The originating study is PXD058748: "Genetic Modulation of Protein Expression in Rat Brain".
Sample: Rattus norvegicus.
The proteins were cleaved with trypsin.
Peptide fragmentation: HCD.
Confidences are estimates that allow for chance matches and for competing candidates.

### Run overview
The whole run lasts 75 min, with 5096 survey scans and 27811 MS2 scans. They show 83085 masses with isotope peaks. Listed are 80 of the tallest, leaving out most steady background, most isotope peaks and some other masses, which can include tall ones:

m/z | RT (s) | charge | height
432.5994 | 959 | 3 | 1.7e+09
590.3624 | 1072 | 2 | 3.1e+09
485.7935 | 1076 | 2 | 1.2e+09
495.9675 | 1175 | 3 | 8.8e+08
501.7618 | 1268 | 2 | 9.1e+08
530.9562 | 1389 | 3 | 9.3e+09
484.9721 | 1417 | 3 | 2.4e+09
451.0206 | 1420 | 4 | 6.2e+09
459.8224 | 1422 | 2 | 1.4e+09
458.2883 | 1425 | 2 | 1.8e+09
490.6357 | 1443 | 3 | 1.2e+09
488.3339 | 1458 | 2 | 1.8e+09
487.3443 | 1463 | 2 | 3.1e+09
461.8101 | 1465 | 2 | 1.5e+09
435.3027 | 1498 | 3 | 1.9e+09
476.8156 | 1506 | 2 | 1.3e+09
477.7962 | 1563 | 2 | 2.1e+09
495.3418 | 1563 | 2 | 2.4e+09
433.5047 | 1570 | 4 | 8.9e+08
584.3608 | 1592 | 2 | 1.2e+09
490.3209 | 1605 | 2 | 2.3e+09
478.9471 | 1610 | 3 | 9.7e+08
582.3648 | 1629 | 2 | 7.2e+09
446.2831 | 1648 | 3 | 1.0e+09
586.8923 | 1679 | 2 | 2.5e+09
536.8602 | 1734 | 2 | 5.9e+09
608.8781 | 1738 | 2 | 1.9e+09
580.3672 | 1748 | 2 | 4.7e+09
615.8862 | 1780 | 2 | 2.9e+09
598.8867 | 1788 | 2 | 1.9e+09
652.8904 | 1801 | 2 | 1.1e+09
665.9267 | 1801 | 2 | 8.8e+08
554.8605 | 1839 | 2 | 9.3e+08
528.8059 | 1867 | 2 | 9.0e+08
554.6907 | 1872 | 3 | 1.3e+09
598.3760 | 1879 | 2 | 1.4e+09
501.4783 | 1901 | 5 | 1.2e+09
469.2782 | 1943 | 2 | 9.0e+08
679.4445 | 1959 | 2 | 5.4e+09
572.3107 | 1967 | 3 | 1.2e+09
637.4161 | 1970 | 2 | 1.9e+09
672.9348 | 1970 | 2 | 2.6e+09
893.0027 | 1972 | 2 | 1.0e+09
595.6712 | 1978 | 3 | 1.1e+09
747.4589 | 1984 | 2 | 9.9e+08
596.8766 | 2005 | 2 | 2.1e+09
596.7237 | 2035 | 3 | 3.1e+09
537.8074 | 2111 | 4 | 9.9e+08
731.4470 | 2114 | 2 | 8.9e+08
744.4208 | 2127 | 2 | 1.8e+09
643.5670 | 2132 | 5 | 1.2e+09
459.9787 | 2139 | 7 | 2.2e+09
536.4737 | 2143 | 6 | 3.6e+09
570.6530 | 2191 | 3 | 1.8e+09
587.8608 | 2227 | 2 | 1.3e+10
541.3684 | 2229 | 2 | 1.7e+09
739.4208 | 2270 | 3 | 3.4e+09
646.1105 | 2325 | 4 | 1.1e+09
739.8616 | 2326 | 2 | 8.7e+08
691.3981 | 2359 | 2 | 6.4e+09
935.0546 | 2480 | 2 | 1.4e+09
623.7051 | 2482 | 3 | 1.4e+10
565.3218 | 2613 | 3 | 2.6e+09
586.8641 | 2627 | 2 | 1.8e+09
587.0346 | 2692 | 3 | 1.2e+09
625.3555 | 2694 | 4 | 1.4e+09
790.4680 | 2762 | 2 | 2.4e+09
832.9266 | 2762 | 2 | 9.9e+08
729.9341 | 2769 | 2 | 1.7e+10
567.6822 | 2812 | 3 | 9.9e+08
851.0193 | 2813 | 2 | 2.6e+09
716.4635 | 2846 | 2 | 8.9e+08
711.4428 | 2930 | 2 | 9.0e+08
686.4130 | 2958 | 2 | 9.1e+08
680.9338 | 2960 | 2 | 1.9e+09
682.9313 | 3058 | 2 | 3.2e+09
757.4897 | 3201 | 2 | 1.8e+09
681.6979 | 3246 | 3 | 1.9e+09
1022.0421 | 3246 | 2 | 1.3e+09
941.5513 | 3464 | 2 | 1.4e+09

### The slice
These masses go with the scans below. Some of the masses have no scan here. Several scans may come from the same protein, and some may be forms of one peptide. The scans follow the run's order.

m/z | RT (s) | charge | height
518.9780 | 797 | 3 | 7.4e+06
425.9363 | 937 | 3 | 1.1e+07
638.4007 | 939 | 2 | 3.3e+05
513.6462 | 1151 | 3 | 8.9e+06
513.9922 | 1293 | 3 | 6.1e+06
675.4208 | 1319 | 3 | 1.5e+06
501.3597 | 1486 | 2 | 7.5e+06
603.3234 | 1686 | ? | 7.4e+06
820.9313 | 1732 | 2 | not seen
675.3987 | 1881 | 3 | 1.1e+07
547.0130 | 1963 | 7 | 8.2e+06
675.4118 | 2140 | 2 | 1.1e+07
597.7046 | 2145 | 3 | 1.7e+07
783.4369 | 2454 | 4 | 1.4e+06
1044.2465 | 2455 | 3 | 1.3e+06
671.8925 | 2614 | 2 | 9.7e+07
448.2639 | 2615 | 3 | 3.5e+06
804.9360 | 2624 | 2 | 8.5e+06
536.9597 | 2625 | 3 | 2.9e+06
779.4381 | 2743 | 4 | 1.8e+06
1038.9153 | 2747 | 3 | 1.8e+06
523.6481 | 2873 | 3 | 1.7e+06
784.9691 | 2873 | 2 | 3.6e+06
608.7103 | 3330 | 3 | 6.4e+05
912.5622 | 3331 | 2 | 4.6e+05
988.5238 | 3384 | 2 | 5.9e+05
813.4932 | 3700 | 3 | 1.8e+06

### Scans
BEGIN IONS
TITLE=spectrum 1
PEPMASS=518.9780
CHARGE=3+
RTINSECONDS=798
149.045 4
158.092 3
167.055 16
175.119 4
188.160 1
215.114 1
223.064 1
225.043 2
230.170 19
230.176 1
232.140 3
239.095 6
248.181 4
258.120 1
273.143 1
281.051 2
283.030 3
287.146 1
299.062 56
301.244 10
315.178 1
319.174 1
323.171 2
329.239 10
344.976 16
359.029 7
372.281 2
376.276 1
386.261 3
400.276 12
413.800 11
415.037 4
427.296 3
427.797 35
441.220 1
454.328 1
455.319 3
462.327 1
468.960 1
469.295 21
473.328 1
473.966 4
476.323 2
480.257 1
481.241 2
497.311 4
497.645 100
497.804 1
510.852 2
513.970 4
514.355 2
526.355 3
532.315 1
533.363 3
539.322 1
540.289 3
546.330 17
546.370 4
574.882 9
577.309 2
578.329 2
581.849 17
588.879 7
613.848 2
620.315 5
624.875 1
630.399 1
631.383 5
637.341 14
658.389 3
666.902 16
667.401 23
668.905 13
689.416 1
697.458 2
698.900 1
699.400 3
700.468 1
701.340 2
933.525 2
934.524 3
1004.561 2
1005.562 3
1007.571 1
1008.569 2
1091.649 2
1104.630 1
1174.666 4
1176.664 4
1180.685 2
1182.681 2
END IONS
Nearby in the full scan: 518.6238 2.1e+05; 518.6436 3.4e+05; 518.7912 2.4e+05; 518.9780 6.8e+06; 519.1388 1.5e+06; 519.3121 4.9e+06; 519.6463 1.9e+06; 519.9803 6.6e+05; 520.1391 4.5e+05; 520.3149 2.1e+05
Match: [+229.1629]-VAPK[+229.1629]PPQM[+15.9949]GR
Certainty: 99%
Protein: Stromal interaction molecule 1 (Stim1, P84903)
Ions assigned: 175.119 y1, 232.140 y2, 701.340 y6, 578.329 y8^2, 613.848 y9^2, 329.239 b1, 400.276 b2, 427.797 b4^2, 476.323 b5^2, 588.879 b7^2, 158.092 y1-NH3, 215.114 y2-NH3, 315.178 y3-CH4SO, 540.289 y5-CH4SO, 637.341 y6-CH4SO, 1091.649 y8-CH4SO, 546.330 y8-CH4SO^2, 581.849 y9-CH4SO^2, 301.244 a1, 372.281 a2, 497.645 p-CH4SO^3, 230.170 whole tag

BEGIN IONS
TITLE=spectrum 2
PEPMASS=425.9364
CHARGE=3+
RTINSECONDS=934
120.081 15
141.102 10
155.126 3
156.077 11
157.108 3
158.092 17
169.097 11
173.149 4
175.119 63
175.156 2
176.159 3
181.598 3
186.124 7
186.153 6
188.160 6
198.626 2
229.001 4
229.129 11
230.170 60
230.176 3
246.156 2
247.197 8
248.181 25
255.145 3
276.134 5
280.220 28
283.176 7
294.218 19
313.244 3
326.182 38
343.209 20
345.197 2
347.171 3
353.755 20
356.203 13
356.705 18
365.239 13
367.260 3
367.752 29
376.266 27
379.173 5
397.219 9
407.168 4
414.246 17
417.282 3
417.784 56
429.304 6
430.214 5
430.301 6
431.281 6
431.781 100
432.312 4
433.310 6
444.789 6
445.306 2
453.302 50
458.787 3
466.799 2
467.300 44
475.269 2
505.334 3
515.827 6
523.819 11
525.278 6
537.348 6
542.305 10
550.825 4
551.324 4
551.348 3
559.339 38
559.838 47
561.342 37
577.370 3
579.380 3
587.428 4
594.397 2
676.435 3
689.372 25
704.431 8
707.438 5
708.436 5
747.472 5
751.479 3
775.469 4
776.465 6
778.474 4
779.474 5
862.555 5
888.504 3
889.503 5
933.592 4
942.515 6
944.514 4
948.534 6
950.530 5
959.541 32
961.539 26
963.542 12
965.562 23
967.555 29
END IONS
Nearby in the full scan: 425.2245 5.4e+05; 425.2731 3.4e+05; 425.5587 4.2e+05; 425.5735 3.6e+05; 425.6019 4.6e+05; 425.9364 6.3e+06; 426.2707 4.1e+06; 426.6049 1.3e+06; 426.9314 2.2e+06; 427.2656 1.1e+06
Match: [+229.1629]-K[+229.1629]FQAPAR
Certainty: 99%
Protein: LIM domain and actin-binding protein 1 (Lima1, F1LR10)
Ions assigned: 175.119 y1, 246.156 y2, 343.209 y3, 414.246 y4, 542.305 y5, 689.372 y6, 587.428 b1, 294.218 b1^2, 367.752 b2^2, 862.555 b3, 431.781 b3^2, 933.592 b4, 467.300 b4^2, 515.827 b5^2, 551.348 b6^2, 157.108 y1-H2O, 158.092 y1-NH3, 229.129 y2-NH3, 326.182 y3-NH3, 397.219 y4-NH3, 525.278 y5-NH3, 458.787 b4-NH3^2, 347.171 int FQA, 120.081 immonium F, 230.170 whole tag

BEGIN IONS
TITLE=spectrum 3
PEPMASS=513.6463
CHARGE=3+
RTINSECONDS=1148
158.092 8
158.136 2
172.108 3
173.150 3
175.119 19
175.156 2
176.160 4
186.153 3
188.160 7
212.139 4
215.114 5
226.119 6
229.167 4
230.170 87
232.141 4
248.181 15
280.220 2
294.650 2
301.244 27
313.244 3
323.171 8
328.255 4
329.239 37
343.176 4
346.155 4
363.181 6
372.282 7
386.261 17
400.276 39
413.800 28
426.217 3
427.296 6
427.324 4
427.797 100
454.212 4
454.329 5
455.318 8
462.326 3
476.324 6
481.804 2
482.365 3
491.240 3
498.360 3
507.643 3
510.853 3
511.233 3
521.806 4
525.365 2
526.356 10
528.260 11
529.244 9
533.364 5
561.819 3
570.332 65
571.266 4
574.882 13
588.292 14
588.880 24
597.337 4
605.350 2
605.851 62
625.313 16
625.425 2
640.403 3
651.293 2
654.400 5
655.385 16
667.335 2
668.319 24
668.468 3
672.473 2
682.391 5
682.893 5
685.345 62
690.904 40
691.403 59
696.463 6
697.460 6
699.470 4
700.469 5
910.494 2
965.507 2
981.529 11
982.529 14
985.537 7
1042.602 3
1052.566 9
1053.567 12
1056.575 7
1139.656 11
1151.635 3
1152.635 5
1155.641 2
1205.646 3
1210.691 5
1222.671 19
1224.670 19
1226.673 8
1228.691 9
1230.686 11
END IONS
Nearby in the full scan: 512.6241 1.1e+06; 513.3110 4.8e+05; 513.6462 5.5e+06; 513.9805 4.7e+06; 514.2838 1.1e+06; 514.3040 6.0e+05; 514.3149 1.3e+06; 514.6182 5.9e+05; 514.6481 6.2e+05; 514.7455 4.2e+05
Relative to scan 1, this peptide measures about 16.00 Da lighter. The peaks in common include scan 1's b1, b2, b4^2, b5^2, b7^2, y1 and y2. Moved by the same mass, divided by the ion's charge: that scan's y6 to 685.345, y8^2 to 570.332, y9^2 to 605.851.
Match: [+229.1629]-VAPK[+229.1629]PPQMGR
Certainty: 99%
Protein: Stromal interaction molecule 1 (Stim1, P84903)
Ions assigned: 175.119 y1, 232.141 y2, 363.181 y3, 491.240 y4, 588.292 y5, 294.650 y5^2, 685.345 y6, 343.176 y6^2, 1042.602 y7, 521.806 y7^2, 1139.656 y8, 570.332 y8^2, 1210.691 y9, 605.851 y9^2, 329.239 b1, 400.276 b2, 427.797 b4^2, 476.324 b5^2, 588.880 b7^2, 654.400 b8^2, 158.092 y1-NH3, 215.114 y2-NH3, 346.155 y3-NH3, 571.266 y5-NH3, 668.319 y6-NH3, 561.819 y8-NH3^2, 597.337 y9-NH3^2, 301.244 a1, 372.282 a2, 507.643 p-H2O^3, 226.119 int PQ, 323.171 int PPQ, 427.324 int PK[+229.1629]-CO, 454.212 int PPQM, 455.318 int PK[+229.1629], 511.233 int PPQMG, 526.356 int APK[+229.1629], 230.170 whole tag

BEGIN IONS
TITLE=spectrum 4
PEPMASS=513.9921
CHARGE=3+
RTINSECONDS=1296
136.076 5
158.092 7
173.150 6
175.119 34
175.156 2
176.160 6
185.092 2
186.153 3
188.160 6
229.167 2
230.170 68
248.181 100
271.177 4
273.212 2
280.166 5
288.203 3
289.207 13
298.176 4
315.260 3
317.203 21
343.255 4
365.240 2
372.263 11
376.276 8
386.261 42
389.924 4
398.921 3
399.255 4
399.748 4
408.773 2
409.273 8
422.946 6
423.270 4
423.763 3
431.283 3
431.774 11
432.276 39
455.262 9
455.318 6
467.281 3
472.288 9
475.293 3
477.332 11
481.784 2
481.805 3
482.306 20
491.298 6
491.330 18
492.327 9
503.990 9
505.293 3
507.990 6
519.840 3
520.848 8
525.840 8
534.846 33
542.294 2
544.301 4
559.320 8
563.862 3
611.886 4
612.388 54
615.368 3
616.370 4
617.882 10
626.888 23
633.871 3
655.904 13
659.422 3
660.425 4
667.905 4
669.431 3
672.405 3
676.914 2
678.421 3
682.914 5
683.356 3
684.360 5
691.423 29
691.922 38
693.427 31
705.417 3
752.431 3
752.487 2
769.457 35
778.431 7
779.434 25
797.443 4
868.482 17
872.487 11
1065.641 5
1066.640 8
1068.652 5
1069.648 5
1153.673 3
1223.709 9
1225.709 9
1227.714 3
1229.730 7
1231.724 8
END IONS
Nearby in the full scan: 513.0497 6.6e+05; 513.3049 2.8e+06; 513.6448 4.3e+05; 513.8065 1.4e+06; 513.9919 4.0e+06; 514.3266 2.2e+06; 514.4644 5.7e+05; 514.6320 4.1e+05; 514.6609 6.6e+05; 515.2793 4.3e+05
Match: [+229.1629]-SPK[+229.1629]PLSPSLR
Certainty: 99%
Protein: LIM domain and actin-binding protein 1 (Lima1, F1LR10)
Ions assigned: 175.119 y1, 288.203 y2, 472.288 y4, 559.320 y5, 280.166 y5^2, 672.405 y6, 769.457 y7, 563.862 y8^2, 612.388 y9^2, 317.203 b1, 386.261 b3^2, 491.330 b5^2, 534.846 b6^2, 626.888 b8^2, 158.092 y1-NH3, 271.177 y2-NH3, 455.262 y4-NH3, 542.294 y5-NH3, 752.431 y7-NH3, 525.840 b6-H2O^2, 617.882 b8-H2O^2, 289.207 a1, 507.990 p-H2O^3, 298.176 int PLS, 752.487 int PK[+229.1629]PLS, 230.170 whole tag

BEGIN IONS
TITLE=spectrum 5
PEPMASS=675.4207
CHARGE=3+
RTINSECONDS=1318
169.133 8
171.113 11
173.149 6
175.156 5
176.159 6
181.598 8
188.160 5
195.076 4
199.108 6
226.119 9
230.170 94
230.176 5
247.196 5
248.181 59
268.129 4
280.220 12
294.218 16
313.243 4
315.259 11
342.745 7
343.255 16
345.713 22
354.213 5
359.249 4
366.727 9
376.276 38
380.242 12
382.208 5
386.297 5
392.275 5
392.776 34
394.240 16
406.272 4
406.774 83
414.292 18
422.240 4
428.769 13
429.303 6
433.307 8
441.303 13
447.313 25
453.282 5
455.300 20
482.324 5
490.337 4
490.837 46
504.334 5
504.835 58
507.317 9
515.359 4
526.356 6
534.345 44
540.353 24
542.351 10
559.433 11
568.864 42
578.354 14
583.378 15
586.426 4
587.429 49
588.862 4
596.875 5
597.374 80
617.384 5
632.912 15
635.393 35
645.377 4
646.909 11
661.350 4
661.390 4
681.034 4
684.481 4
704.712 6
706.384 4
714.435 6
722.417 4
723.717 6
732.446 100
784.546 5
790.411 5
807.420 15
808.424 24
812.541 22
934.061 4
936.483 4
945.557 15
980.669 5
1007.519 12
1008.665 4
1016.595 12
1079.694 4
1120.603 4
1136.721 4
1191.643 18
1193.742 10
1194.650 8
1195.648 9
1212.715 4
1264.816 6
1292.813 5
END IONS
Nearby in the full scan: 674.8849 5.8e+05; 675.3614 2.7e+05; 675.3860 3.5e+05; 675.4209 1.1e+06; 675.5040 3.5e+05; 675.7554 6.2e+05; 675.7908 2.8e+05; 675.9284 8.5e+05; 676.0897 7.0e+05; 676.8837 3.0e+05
Match: [+229.1629]-K[+229.1629]PQPVAGGVPTSAK[+229.1629]
Certainty: 99%
Protein: Alpha-2B adrenergic receptor (Adra2b, P19328)
Ions assigned: 376.276 y1, 447.313 y2, 534.345 y3, 635.393 y4, 732.446 y5, 366.727 y5^2, 945.557 y8, 1016.595 y9, 1212.715 y11, 587.429 b1, 294.218 b1^2, 684.481 b2, 342.745 b2^2, 812.541 b3, 406.774 b3^2, 455.300 b4^2, 1008.665 b5, 504.835 b5^2, 1079.694 b6, 540.353 b6^2, 1136.721 b7, 568.864 b7^2, 1193.742 b8, 597.374 b8^2, 1292.813 b9, 646.909 b9^2, 359.249 y1-NH3, 429.303 y2-H2O, 617.384 y4-H2O, 714.435 y5-H2O, 588.862 b8-NH3^2, 559.433 a1, 784.546 a3, 980.669 a5, 1264.816 a9, 171.113 int VA, 199.108 int PT, 226.119 int PQ, 382.208 int PVAGG, 422.240 int PQPV, 230.170 whole tag

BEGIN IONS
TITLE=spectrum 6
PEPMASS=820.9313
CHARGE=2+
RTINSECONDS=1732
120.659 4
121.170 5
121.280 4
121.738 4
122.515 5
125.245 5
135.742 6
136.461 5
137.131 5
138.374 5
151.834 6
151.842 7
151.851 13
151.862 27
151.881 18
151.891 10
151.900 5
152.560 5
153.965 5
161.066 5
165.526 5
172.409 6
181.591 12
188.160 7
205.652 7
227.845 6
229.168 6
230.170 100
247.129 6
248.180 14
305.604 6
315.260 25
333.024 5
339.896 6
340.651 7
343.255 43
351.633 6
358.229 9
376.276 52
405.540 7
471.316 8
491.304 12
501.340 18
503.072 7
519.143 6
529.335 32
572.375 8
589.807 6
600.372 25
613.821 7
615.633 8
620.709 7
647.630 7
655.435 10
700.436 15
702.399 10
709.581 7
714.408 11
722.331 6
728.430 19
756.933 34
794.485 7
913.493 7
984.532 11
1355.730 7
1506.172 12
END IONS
Match: [+229.1629]-LWAQM[+15.9949]QM[+15.9949]DK[+229.1629]
Certainty: 99%
Protein: Ran-binding protein 3 (Ranbp3, A0A8I5ZVI9)
Ions assigned: 376.276 y1, 491.304 y2, 343.255 b1, 529.335 b2, 600.372 b3, 728.430 b4, 702.399 y4-CH4SO, 315.260 a1, 501.340 a2, 572.375 a3, 700.436 a4, 230.170 whole tag

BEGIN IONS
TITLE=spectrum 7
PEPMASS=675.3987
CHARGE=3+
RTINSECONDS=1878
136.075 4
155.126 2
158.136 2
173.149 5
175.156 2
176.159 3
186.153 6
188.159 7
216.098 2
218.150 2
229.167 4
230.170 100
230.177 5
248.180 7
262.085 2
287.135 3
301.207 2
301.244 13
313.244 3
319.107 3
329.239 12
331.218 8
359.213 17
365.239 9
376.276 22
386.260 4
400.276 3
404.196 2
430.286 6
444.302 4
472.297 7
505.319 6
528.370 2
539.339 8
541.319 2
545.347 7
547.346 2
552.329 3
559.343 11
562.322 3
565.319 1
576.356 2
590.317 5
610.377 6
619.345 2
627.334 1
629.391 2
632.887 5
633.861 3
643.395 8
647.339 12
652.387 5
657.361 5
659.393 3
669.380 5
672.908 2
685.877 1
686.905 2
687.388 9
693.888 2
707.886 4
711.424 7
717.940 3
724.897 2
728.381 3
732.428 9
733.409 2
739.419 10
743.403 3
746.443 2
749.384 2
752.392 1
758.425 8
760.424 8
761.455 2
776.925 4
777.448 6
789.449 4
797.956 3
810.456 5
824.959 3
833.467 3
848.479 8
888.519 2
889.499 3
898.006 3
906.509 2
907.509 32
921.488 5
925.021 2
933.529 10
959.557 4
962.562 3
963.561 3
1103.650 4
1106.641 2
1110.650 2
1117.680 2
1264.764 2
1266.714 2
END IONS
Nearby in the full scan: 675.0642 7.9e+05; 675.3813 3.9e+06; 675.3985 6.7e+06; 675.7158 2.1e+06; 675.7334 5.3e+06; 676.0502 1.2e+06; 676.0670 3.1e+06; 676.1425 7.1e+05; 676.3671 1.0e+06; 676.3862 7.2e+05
Match: [+229.1629]-VTC[+57.0215]GIK[+229.1629]PASFEK[+229.1629]
Certainty: 99%
Protein: non-specific serine/threonine protein kinase (Wnk2, A0A0G2KAS8)
Ions assigned: 376.276 y1, 505.319 y2, 652.387 y3, 739.419 y4, 810.456 y5, 907.509 y6, 1264.764 y7, 632.887 y7^2, 717.940 y9^2, 797.956 y10^2, 848.479 y11^2, 329.239 b1, 430.286 b2, 590.317 b3, 647.339 b4, 760.424 b5, 1117.680 b6, 559.343 b6^2, 643.395 b8^2, 686.905 b9^2, 824.959 b11^2, 889.499 y6-H2O, 789.449 y10-NH3^2, 301.244 a1, 562.322 a3, 619.345 a4, 732.428 a5, 319.107 int TC[+57.0215]G, 528.370 int GIK[+229.1629], 230.170 whole tag

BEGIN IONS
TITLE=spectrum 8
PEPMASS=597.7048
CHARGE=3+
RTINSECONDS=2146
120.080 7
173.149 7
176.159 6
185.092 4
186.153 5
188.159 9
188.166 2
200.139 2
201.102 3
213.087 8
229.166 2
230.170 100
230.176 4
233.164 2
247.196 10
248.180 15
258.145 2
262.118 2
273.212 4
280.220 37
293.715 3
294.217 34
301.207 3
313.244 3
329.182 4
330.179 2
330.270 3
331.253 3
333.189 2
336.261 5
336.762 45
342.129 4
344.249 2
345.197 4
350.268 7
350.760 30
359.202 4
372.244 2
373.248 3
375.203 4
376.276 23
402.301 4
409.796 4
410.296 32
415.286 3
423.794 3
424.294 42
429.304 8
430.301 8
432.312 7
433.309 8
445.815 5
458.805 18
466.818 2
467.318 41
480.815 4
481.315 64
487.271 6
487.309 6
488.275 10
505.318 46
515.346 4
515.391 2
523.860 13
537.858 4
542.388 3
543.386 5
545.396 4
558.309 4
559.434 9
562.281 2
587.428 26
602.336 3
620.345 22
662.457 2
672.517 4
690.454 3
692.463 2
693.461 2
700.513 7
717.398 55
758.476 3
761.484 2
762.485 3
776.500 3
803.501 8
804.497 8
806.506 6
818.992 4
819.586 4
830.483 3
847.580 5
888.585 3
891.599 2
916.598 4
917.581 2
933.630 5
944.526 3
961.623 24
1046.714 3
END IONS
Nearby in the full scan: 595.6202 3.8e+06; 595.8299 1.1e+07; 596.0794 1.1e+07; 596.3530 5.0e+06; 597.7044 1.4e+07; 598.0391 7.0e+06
Match: [+229.1629]-K[+229.1629]IFNIPDEK[+229.1629]
Certainty: 99%
Protein: Ubiquitin carboxyl-terminal hydrolase 15 (Usp15, Q9R085)
Ions assigned: 376.276 y1, 505.318 y2, 620.345 y3, 717.398 y4, 359.202 y4^2, 830.483 y5, 944.526 y6, 587.428 b1, 294.217 b1^2, 700.513 b2, 350.760 b2^2, 847.580 b3, 424.294 b3^2, 961.623 b4, 481.315 b4^2, 537.858 b5^2, 487.309 y2-H2O, 602.336 y3-H2O, 415.286 b3-H2O^2, 559.434 a1, 672.517 a2, 819.586 a3, 933.630 a4, 185.092 int PD-CO, 213.087 int PD, 262.118 int FN, 342.129 int PDE, 375.203 int IFN, 120.080 immonium F, 230.170 whole tag

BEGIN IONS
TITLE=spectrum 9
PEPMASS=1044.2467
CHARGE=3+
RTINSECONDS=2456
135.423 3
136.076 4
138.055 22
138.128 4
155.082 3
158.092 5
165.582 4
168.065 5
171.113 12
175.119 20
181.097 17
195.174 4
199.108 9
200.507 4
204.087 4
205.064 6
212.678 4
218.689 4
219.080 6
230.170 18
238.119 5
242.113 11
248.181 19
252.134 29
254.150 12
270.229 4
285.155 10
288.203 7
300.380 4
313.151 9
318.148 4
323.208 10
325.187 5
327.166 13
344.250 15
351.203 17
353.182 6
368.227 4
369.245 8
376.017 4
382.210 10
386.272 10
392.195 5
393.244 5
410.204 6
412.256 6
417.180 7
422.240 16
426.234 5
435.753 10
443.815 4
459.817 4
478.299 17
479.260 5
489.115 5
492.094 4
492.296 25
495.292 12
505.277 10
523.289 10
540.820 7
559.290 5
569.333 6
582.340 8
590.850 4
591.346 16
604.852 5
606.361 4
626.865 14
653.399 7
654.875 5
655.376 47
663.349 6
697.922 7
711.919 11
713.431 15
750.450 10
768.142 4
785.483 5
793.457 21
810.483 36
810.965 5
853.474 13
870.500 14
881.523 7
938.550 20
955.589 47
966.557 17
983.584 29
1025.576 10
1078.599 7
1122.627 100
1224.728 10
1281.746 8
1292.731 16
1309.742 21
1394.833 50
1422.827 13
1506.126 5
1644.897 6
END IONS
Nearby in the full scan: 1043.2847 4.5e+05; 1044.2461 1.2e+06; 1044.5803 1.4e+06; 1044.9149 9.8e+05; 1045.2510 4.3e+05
Match: [+229.1629]-RPASTAGLPTAGLPTAM[+15.9949]GLPSGAPPGVATIR
Certainty: 99%
Protein: MTSS I-BAR domain containing 2 (Mtss2, D4A3S6)
Ions assigned: 175.119 y1, 288.203 y2, 713.431 y7, 810.483 y8, 881.523 y9, 938.550 y10, 1025.576 y11, 1122.627 y12, 1292.731 y14, 386.272 b1, 870.500 b7, 435.753 b7^2, 983.584 b8, 492.296 b8^2, 540.820 b9^2, 591.346 b10^2, 626.865 b11^2, 1309.742 b12, 655.376 b12^2, 1422.827 b13, 711.919 b13^2, 810.965 b15^2, 158.092 y1-NH3, 793.457 y8-NH3, 853.474 b7-NH3, 966.557 b8-NH3, 582.340 b10-H2O^2, 955.589 a8, 1281.746 a12, 1394.833 a13, 155.082 int PG, 171.113 int GL, 181.097 int PT-H2O, 199.108 int PT, 205.064 int M[+15.9949]G, 219.080 int AM[+15.9949], 242.113 int PSG, 252.134 int PPG, 254.150 int PGV, 313.151 int PSGA, 318.148 int M[+15.9949]GL, 325.187 int PGVA, 327.166 int PTAG, 351.203 int PPGV, 410.204 int PSGAP, 417.180 int PTAM[+15.9949], 422.240 int PPGVA, 426.234 int PGVAT, 523.289 int PPGVAT, 230.170 whole tag

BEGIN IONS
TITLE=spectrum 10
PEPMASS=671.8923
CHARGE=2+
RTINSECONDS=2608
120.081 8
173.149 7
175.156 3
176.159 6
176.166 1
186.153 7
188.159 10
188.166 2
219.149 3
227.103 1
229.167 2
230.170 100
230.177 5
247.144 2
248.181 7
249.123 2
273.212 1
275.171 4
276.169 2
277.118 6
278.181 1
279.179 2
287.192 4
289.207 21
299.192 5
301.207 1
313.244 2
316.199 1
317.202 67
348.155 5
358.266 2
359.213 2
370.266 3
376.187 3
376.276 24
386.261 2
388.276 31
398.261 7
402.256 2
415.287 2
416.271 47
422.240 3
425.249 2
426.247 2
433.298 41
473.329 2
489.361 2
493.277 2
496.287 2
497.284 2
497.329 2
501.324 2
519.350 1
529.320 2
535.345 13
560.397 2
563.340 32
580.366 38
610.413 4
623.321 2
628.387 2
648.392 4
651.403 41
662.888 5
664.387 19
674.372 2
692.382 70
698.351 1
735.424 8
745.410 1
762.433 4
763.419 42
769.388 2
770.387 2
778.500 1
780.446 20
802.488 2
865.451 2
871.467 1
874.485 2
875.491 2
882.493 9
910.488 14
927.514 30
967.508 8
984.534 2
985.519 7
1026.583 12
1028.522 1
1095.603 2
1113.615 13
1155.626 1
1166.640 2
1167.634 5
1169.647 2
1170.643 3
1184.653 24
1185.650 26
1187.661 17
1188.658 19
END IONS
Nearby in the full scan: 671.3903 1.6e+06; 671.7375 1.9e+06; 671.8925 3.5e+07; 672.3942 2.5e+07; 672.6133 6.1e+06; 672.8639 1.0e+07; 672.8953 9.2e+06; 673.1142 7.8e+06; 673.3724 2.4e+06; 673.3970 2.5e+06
Match: [+229.1629]-SVFEAFGK[+229.1629]
Certainty: 99%
Protein: Poly(U)-binding-splicing factor PUF60 (Puf60, Q9WV25)
Ions assigned: 376.276 y1, 433.298 y2, 580.366 y3, 651.403 y4, 780.446 y5, 927.514 y6, 1026.583 y7, 317.202 b1, 416.271 b2, 563.340 b3, 692.382 b4, 763.419 b5, 910.488 b6, 967.508 b7, 358.266 y1-H2O, 415.287 y2-H2O, 762.433 y5-H2O, 398.261 b2-H2O, 674.372 b4-H2O, 745.410 b5-H2O, 289.207 a1, 388.276 a2, 535.345 a3, 664.387 a4, 735.424 a5, 882.493 a6, 662.888 p-H2O^2, 219.149 int VF-CO, 247.144 int VF, 249.123 int FE-CO, 277.118 int FE, 348.155 int FEA, 376.187 int VFE, 120.081 immonium F, 230.170 whole tag

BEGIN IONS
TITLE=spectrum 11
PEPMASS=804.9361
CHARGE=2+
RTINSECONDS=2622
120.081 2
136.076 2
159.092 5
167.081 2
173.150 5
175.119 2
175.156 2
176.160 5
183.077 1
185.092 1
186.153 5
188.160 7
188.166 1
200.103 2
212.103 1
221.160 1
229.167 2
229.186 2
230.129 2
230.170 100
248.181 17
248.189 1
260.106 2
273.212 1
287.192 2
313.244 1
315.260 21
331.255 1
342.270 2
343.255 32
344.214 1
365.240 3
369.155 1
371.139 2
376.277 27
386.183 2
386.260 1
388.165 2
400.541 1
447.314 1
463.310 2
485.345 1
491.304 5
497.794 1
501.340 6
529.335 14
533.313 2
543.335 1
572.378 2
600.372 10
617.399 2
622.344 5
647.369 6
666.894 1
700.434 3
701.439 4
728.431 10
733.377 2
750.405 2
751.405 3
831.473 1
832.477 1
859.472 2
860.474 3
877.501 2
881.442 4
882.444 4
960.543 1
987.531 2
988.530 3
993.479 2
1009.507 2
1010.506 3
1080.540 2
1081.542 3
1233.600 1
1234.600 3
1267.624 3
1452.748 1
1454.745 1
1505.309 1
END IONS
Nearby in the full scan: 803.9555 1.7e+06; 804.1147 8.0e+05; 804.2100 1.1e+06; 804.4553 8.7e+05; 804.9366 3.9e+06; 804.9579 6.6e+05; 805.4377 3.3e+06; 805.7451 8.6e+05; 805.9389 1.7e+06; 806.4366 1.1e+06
Compared with scan 6, this peptide measures about 31.99 Da lighter. The peaks in common include that scan's b1, b2, b3, b4, y1 and y2.
Match: [+229.1629]-LWAQMQMDK[+229.1629]
Certainty: 99%
Protein: Ran-binding protein 3 (Ranbp3, A0A8I5ZVI9)
Ions assigned: 376.277 y1, 491.304 y2, 622.344 y3, 750.405 y4, 881.442 y5, 1009.507 y6, 1080.540 y7, 343.255 b1, 529.335 b2, 600.372 b3, 728.431 b4, 859.472 b5, 987.531 b6, 1233.600 b8, 733.377 y4-NH3, 315.260 a1, 501.340 a2, 572.378 a3, 700.434 a4, 831.473 a5, 386.183 int WAQ, 388.165 int QMQ, 159.092 immonium W, 230.170 whole tag, 882.444 y5 13C

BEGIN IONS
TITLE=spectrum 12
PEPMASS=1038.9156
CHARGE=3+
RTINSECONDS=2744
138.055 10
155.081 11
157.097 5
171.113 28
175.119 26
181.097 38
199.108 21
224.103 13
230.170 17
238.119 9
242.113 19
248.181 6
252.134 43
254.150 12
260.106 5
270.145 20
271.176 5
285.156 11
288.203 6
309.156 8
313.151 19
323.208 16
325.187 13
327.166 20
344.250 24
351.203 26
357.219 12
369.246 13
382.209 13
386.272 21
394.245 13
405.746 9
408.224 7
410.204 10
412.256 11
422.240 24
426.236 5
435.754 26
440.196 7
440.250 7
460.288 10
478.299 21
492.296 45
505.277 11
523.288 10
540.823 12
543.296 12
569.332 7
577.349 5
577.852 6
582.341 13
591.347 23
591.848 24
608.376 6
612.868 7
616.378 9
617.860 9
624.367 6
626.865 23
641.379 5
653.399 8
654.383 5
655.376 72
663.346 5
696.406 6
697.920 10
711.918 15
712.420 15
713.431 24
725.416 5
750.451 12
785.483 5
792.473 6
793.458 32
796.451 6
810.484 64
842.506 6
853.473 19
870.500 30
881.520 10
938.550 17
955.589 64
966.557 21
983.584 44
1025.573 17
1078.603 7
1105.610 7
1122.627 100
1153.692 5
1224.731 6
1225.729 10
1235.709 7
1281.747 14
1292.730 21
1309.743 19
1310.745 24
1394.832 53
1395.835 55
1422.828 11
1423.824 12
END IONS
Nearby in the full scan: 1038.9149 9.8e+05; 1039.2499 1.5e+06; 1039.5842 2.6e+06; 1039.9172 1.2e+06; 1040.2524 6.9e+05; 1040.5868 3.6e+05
Compared with scan 9, this peptide measures about 15.99 Da lighter. Recurring here: that scan's y2, y7, y8, y9, y10, y11, y12 and y14.
Match: [+229.1629]-RPASTAGLPTAGLPTAMGLPSGAPPGVATIR
Certainty: 99%
Protein: MTSS I-BAR domain containing 2 (Mtss2, D4A3S6)
Ions assigned: 175.119 y1, 288.203 y2, 460.288 y4, 616.378 y6, 713.431 y7, 357.219 y7^2, 810.484 y8, 405.746 y8^2, 881.520 y9, 938.550 y10, 1025.573 y11, 1122.627 y12, 1235.709 y13, 1292.730 y14, 386.272 b1, 870.500 b7, 435.754 b7^2, 983.584 b8, 492.296 b8^2, 540.823 b9^2, 591.347 b10^2, 626.865 b11^2, 1309.743 b12, 655.376 b12^2, 1422.828 b13, 711.918 b13^2, 271.176 y2-NH3, 696.406 y7-NH3, 792.473 y8-H2O, 793.458 y8-NH3, 1105.610 y12-NH3, 624.367 b4-NH3, 725.416 b5-NH3, 796.451 b6-NH3, 853.473 b7-NH3, 966.557 b8-NH3, 582.341 b10-H2O^2, 617.860 b11-H2O^2, 842.506 a7, 955.589 a8, 1281.747 a12, 1394.832 a13, 155.081 int PG, 157.097 int GV, 171.113 int GL, 181.097 int PT-H2O, 199.108 int PT, 224.103 int PSG-H2O, 242.113 int PSG, 252.134 int PPG, 254.150 int PGV, 260.106 int AMG, 270.145 int PTA, 313.151 int PSGA, 325.187 int PGVA, 327.166 int PTAG, 351.203 int PPGV, 410.204 int PSGAP, 422.240 int PPGVA, 426.236 int PGVAT, 440.250 int PTAGL, 523.288 int PPGVAT, 230.170 whole tag, 591.848 b10^2 13C, 712.420 b13^2 13C, 1310.745 b12 13C, 1395.835 a13 13C, 1423.824 b13 13C

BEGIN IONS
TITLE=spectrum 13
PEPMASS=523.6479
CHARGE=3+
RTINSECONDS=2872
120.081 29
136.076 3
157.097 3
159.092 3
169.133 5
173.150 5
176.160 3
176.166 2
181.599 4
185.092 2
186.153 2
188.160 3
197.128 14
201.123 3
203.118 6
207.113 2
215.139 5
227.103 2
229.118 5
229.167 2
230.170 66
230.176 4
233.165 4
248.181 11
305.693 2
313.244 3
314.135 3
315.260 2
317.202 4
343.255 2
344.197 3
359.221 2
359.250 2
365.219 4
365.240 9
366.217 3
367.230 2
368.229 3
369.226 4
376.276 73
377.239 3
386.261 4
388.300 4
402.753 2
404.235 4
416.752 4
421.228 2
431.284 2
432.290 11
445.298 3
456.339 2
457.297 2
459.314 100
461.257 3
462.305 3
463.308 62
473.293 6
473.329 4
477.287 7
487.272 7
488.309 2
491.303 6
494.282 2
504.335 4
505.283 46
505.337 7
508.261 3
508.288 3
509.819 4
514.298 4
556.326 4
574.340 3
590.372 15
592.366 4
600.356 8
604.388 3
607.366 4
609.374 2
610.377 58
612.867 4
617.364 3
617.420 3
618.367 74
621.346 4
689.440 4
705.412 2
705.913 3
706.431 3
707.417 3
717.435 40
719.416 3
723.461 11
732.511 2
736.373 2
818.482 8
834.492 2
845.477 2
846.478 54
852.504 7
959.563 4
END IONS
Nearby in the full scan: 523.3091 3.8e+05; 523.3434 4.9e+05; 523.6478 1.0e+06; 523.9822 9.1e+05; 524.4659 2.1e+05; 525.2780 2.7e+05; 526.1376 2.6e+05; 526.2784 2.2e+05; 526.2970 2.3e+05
Match: [+229.1629]-SSTIVEIFSK[+229.1629]
Certainty: 99%
Protein: LIM domain and actin-binding protein 1 (Lima1, F1LR10)
Ions assigned: 376.276 y1, 463.308 y2, 610.377 y3, 305.693 y3^2, 723.461 y4, 852.504 y5, 317.202 b1, 404.235 b2, 505.283 b3, 618.367 b4, 717.435 b5, 846.478 b6, 959.563 b7, 359.250 y1-NH3, 445.298 y2-H2O, 592.366 y3-H2O, 706.431 y4-NH3, 834.492 y5-H2O, 487.272 b3-H2O, 600.356 b4-H2O, 477.287 a3, 590.372 a4, 689.440 a5, 818.482 a6, 197.128 int TI-H2O, 201.123 int VE-CO, 215.139 int TI, 229.118 int VE, 120.081 immonium F, 230.170 whole tag

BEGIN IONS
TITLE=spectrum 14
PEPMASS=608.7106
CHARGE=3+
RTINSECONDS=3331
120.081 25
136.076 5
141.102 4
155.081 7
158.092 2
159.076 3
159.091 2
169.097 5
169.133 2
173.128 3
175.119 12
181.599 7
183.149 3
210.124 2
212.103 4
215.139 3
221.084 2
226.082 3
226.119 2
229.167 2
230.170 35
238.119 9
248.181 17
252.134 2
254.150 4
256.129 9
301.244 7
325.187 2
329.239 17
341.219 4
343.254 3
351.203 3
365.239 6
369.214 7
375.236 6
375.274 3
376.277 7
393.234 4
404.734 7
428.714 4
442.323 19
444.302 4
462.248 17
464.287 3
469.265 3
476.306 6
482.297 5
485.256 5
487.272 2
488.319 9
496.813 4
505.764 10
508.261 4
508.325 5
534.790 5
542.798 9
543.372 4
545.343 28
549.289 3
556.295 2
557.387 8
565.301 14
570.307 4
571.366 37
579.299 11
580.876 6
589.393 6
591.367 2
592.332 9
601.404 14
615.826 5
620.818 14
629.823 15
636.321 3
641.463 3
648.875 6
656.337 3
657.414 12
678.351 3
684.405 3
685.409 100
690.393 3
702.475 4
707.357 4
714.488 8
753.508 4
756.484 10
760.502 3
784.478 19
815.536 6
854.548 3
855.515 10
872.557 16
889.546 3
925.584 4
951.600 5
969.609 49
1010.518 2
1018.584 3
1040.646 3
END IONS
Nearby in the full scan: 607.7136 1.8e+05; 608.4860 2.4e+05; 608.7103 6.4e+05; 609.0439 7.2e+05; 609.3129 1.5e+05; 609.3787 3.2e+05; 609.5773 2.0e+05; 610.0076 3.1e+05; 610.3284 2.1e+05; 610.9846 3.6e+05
Match: [+229.1629]-VLENVAPGTLLLTVR
Certainty: 99%
Protein: Protocadherin gamma a8 (Pcdhga8, I6LBX5)
Ions assigned: 175.119 y1, 375.236 y3, 488.319 y4, 601.404 y5, 714.488 y6, 815.536 y7, 872.557 y8, 969.609 y9, 1040.646 y10, 329.239 b1, 442.323 b2, 571.366 b3, 685.409 b4, 784.478 b5, 855.515 b6, 158.092 y1-NH3, 854.548 y8-H2O, 951.600 y9-H2O, 476.306 y9-H2O^2, 301.244 a1, 543.372 a3, 657.414 a4, 756.484 a5, 141.102 int AP-CO, 155.081 int PG, 159.076 int GT, 169.097 int AP, 215.139 int TL, 226.119 int APG, 238.119 int PGT-H2O, 256.129 int PGT, 325.187 int VAPG, 369.214 int PGTL, 482.297 int PGTLL, 230.170 whole tag

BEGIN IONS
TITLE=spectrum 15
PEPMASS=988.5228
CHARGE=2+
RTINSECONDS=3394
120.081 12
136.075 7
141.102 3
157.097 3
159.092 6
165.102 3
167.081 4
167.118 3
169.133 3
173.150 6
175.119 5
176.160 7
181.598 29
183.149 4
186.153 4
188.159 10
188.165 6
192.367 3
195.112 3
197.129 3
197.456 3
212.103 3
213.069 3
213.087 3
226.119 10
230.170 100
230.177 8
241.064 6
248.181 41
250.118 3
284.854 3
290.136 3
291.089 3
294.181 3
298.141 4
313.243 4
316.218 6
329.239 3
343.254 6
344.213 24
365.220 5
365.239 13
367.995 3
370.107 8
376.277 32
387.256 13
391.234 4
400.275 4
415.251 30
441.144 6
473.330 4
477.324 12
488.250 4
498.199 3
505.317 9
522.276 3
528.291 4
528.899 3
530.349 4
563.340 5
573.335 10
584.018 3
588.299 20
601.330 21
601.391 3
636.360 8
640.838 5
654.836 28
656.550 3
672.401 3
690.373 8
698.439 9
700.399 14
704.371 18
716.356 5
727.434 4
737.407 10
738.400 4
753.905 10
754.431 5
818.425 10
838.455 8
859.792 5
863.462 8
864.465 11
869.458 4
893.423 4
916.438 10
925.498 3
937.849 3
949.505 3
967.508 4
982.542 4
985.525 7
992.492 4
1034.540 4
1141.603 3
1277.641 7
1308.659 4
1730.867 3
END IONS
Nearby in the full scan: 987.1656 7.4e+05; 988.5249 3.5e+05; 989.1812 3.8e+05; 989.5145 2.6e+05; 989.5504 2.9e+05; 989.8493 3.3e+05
Match: [+229.1629]-NAWVYMLDNYTK[+229.1629]
Certainty: 99%
Protein: Methylsterol monooxygenase 1 (Msmo1, O35532)
Ions assigned: 376.277 y1, 477.324 y2, 754.431 y4, 869.458 y5, 982.542 y6, 344.213 b1, 415.251 b2, 601.330 b3, 700.399 b4, 863.462 b5, 737.407 y4-NH3, 316.218 a1, 387.256 a2, 573.335 a3, 672.401 a4, 136.075 immonium Y, 159.092 immonium W, 230.170 whole tag

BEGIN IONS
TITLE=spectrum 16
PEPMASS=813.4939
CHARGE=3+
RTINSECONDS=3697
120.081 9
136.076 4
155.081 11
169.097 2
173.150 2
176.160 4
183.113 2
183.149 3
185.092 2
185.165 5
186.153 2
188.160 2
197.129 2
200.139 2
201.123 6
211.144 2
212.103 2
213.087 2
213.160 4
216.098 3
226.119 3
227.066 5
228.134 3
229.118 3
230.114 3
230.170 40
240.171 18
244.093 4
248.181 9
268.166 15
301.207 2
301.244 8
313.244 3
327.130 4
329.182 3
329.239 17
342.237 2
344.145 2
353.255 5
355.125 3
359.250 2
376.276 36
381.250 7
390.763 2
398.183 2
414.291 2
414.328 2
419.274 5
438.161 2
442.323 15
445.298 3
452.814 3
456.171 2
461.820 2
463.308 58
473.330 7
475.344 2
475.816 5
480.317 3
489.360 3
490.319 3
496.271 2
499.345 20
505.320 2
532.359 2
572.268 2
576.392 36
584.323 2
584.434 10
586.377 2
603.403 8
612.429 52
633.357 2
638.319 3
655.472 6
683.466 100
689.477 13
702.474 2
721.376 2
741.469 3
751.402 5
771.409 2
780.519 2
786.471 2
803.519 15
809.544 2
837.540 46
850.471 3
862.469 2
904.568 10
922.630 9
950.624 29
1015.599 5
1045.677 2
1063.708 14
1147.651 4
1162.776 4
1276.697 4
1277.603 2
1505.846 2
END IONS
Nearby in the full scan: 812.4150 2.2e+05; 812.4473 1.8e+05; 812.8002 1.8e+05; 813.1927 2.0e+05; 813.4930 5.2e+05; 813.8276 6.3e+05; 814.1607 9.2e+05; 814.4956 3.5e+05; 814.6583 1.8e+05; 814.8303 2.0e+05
Match: [+229.1629]-VIGLAPGILVEDQTNLLSK[+229.1629]
Certainty: 99%
Protein: Adaptor related protein complex 5 subunit zeta 1 (AABR07035428.2, A0ABK0LWU2)
Ions assigned: 376.276 y1, 463.308 y2, 576.392 y3, 689.477 y4, 803.519 y5, 904.568 y6, 1147.651 y8, 1276.697 y9, 329.239 b1, 442.323 b2, 499.345 b3, 612.429 b4, 683.466 b5, 780.519 b6, 837.540 b7, 950.624 b8, 1063.708 b9, 1162.776 b10, 359.250 y1-NH3, 445.298 y2-H2O, 1015.599 y7-NH3, 301.244 a1, 414.328 a2, 584.434 a4, 655.472 a5, 809.544 a7, 922.630 a8, 155.081 int PG, 169.097 int AP, 183.113 int LS-H2O, 185.165 int LV-CO, 200.139 int NL-CO, 201.123 int LS, 212.103 int QT-H2O, 213.160 int LV, 216.098 int TN, 226.119 int APG, 228.134 int NL, 229.118 int VE, 230.114 int QT, 244.093 int DQ, 268.166 int PGI, 329.182 int TNL, 344.145 int VED, 381.250 int PGIL, 480.317 int PGILV, 230.170 whole tag

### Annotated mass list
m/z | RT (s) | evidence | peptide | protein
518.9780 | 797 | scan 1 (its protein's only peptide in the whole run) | [+229.1629]-VAPK[+229.1629]PPQM[+15.9949]GR | Stim1 (rests on one peptide)
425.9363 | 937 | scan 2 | [+229.1629]-K[+229.1629]FQAPAR | Lima1
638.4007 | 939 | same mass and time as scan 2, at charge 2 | [+229.1629]-K[+229.1629]FQAPAR | Lima1
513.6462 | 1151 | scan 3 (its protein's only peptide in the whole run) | [+229.1629]-VAPK[+229.1629]PPQMGR | Stim1 (rests on one peptide)
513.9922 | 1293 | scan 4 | [+229.1629]-SPK[+229.1629]PLSPSLR | Lima1
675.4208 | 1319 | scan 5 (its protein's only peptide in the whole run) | [+229.1629]-K[+229.1629]PQPVAGGVPTSAK[+229.1629] | Adra2b (rests on one peptide)
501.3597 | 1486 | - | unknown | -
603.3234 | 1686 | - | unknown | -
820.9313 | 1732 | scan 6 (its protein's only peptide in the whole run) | [+229.1629]-LWAQM[+15.9949]QM[+15.9949]DK[+229.1629] | Ranbp3 (rests on one peptide)
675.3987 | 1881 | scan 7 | [+229.1629]-VTC[+57.0215]GIK[+229.1629]PASFEK[+229.1629] | Wnk2
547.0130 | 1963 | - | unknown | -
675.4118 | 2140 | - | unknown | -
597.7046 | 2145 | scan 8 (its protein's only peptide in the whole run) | [+229.1629]-K[+229.1629]IFNIPDEK[+229.1629] | Usp15 (rests on one peptide)
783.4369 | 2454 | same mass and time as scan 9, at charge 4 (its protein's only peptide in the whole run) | [+229.1629]-RPASTAGLPTAGLPTAM[+15.9949]GLPSGAPPGVATIR | Mtss2 (rests on one peptide)
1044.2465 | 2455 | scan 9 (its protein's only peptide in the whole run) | [+229.1629]-RPASTAGLPTAGLPTAM[+15.9949]GLPSGAPPGVATIR | Mtss2 (rests on one peptide)
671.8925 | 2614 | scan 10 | [+229.1629]-SVFEAFGK[+229.1629] | Puf60
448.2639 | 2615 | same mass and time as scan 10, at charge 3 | [+229.1629]-SVFEAFGK[+229.1629] | Puf60
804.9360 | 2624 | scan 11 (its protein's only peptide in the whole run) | [+229.1629]-LWAQMQMDK[+229.1629] | Ranbp3 (rests on one peptide)
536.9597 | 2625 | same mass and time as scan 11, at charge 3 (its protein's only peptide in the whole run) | [+229.1629]-LWAQMQMDK[+229.1629] | Ranbp3 (rests on one peptide)
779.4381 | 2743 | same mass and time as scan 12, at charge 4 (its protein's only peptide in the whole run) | [+229.1629]-RPASTAGLPTAGLPTAMGLPSGAPPGVATIR | Mtss2 (rests on one peptide)
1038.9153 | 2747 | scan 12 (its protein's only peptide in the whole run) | [+229.1629]-RPASTAGLPTAGLPTAMGLPSGAPPGVATIR | Mtss2 (rests on one peptide)
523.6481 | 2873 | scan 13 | [+229.1629]-SSTIVEIFSK[+229.1629] | Lima1
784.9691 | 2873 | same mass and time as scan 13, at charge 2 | [+229.1629]-SSTIVEIFSK[+229.1629] | Lima1
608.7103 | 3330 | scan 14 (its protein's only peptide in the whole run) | [+229.1629]-VLENVAPGTLLLTVR | Pcdhga8 (rests on one peptide)
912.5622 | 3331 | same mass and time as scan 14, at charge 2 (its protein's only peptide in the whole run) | [+229.1629]-VLENVAPGTLLLTVR | Pcdhga8 (rests on one peptide)
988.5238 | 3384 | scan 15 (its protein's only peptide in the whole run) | [+229.1629]-NAWVYMLDNYTK[+229.1629] | Msmo1 (rests on one peptide)
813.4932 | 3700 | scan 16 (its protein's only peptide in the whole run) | [+229.1629]-VIGLAPGILVEDQTNLLSK[+229.1629] | Adaptor related protein complex 5 subunit zeta 1 (A0ABK0LWU2) (rests on one peptide)

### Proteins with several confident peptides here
- Scans 2, 4 and 13: 3 peptides of LIM domain and actin-binding protein 1 (Lima1, F1LR10). These scans cover residues 31-40, 379-385 and 603-612 of its 755 residues.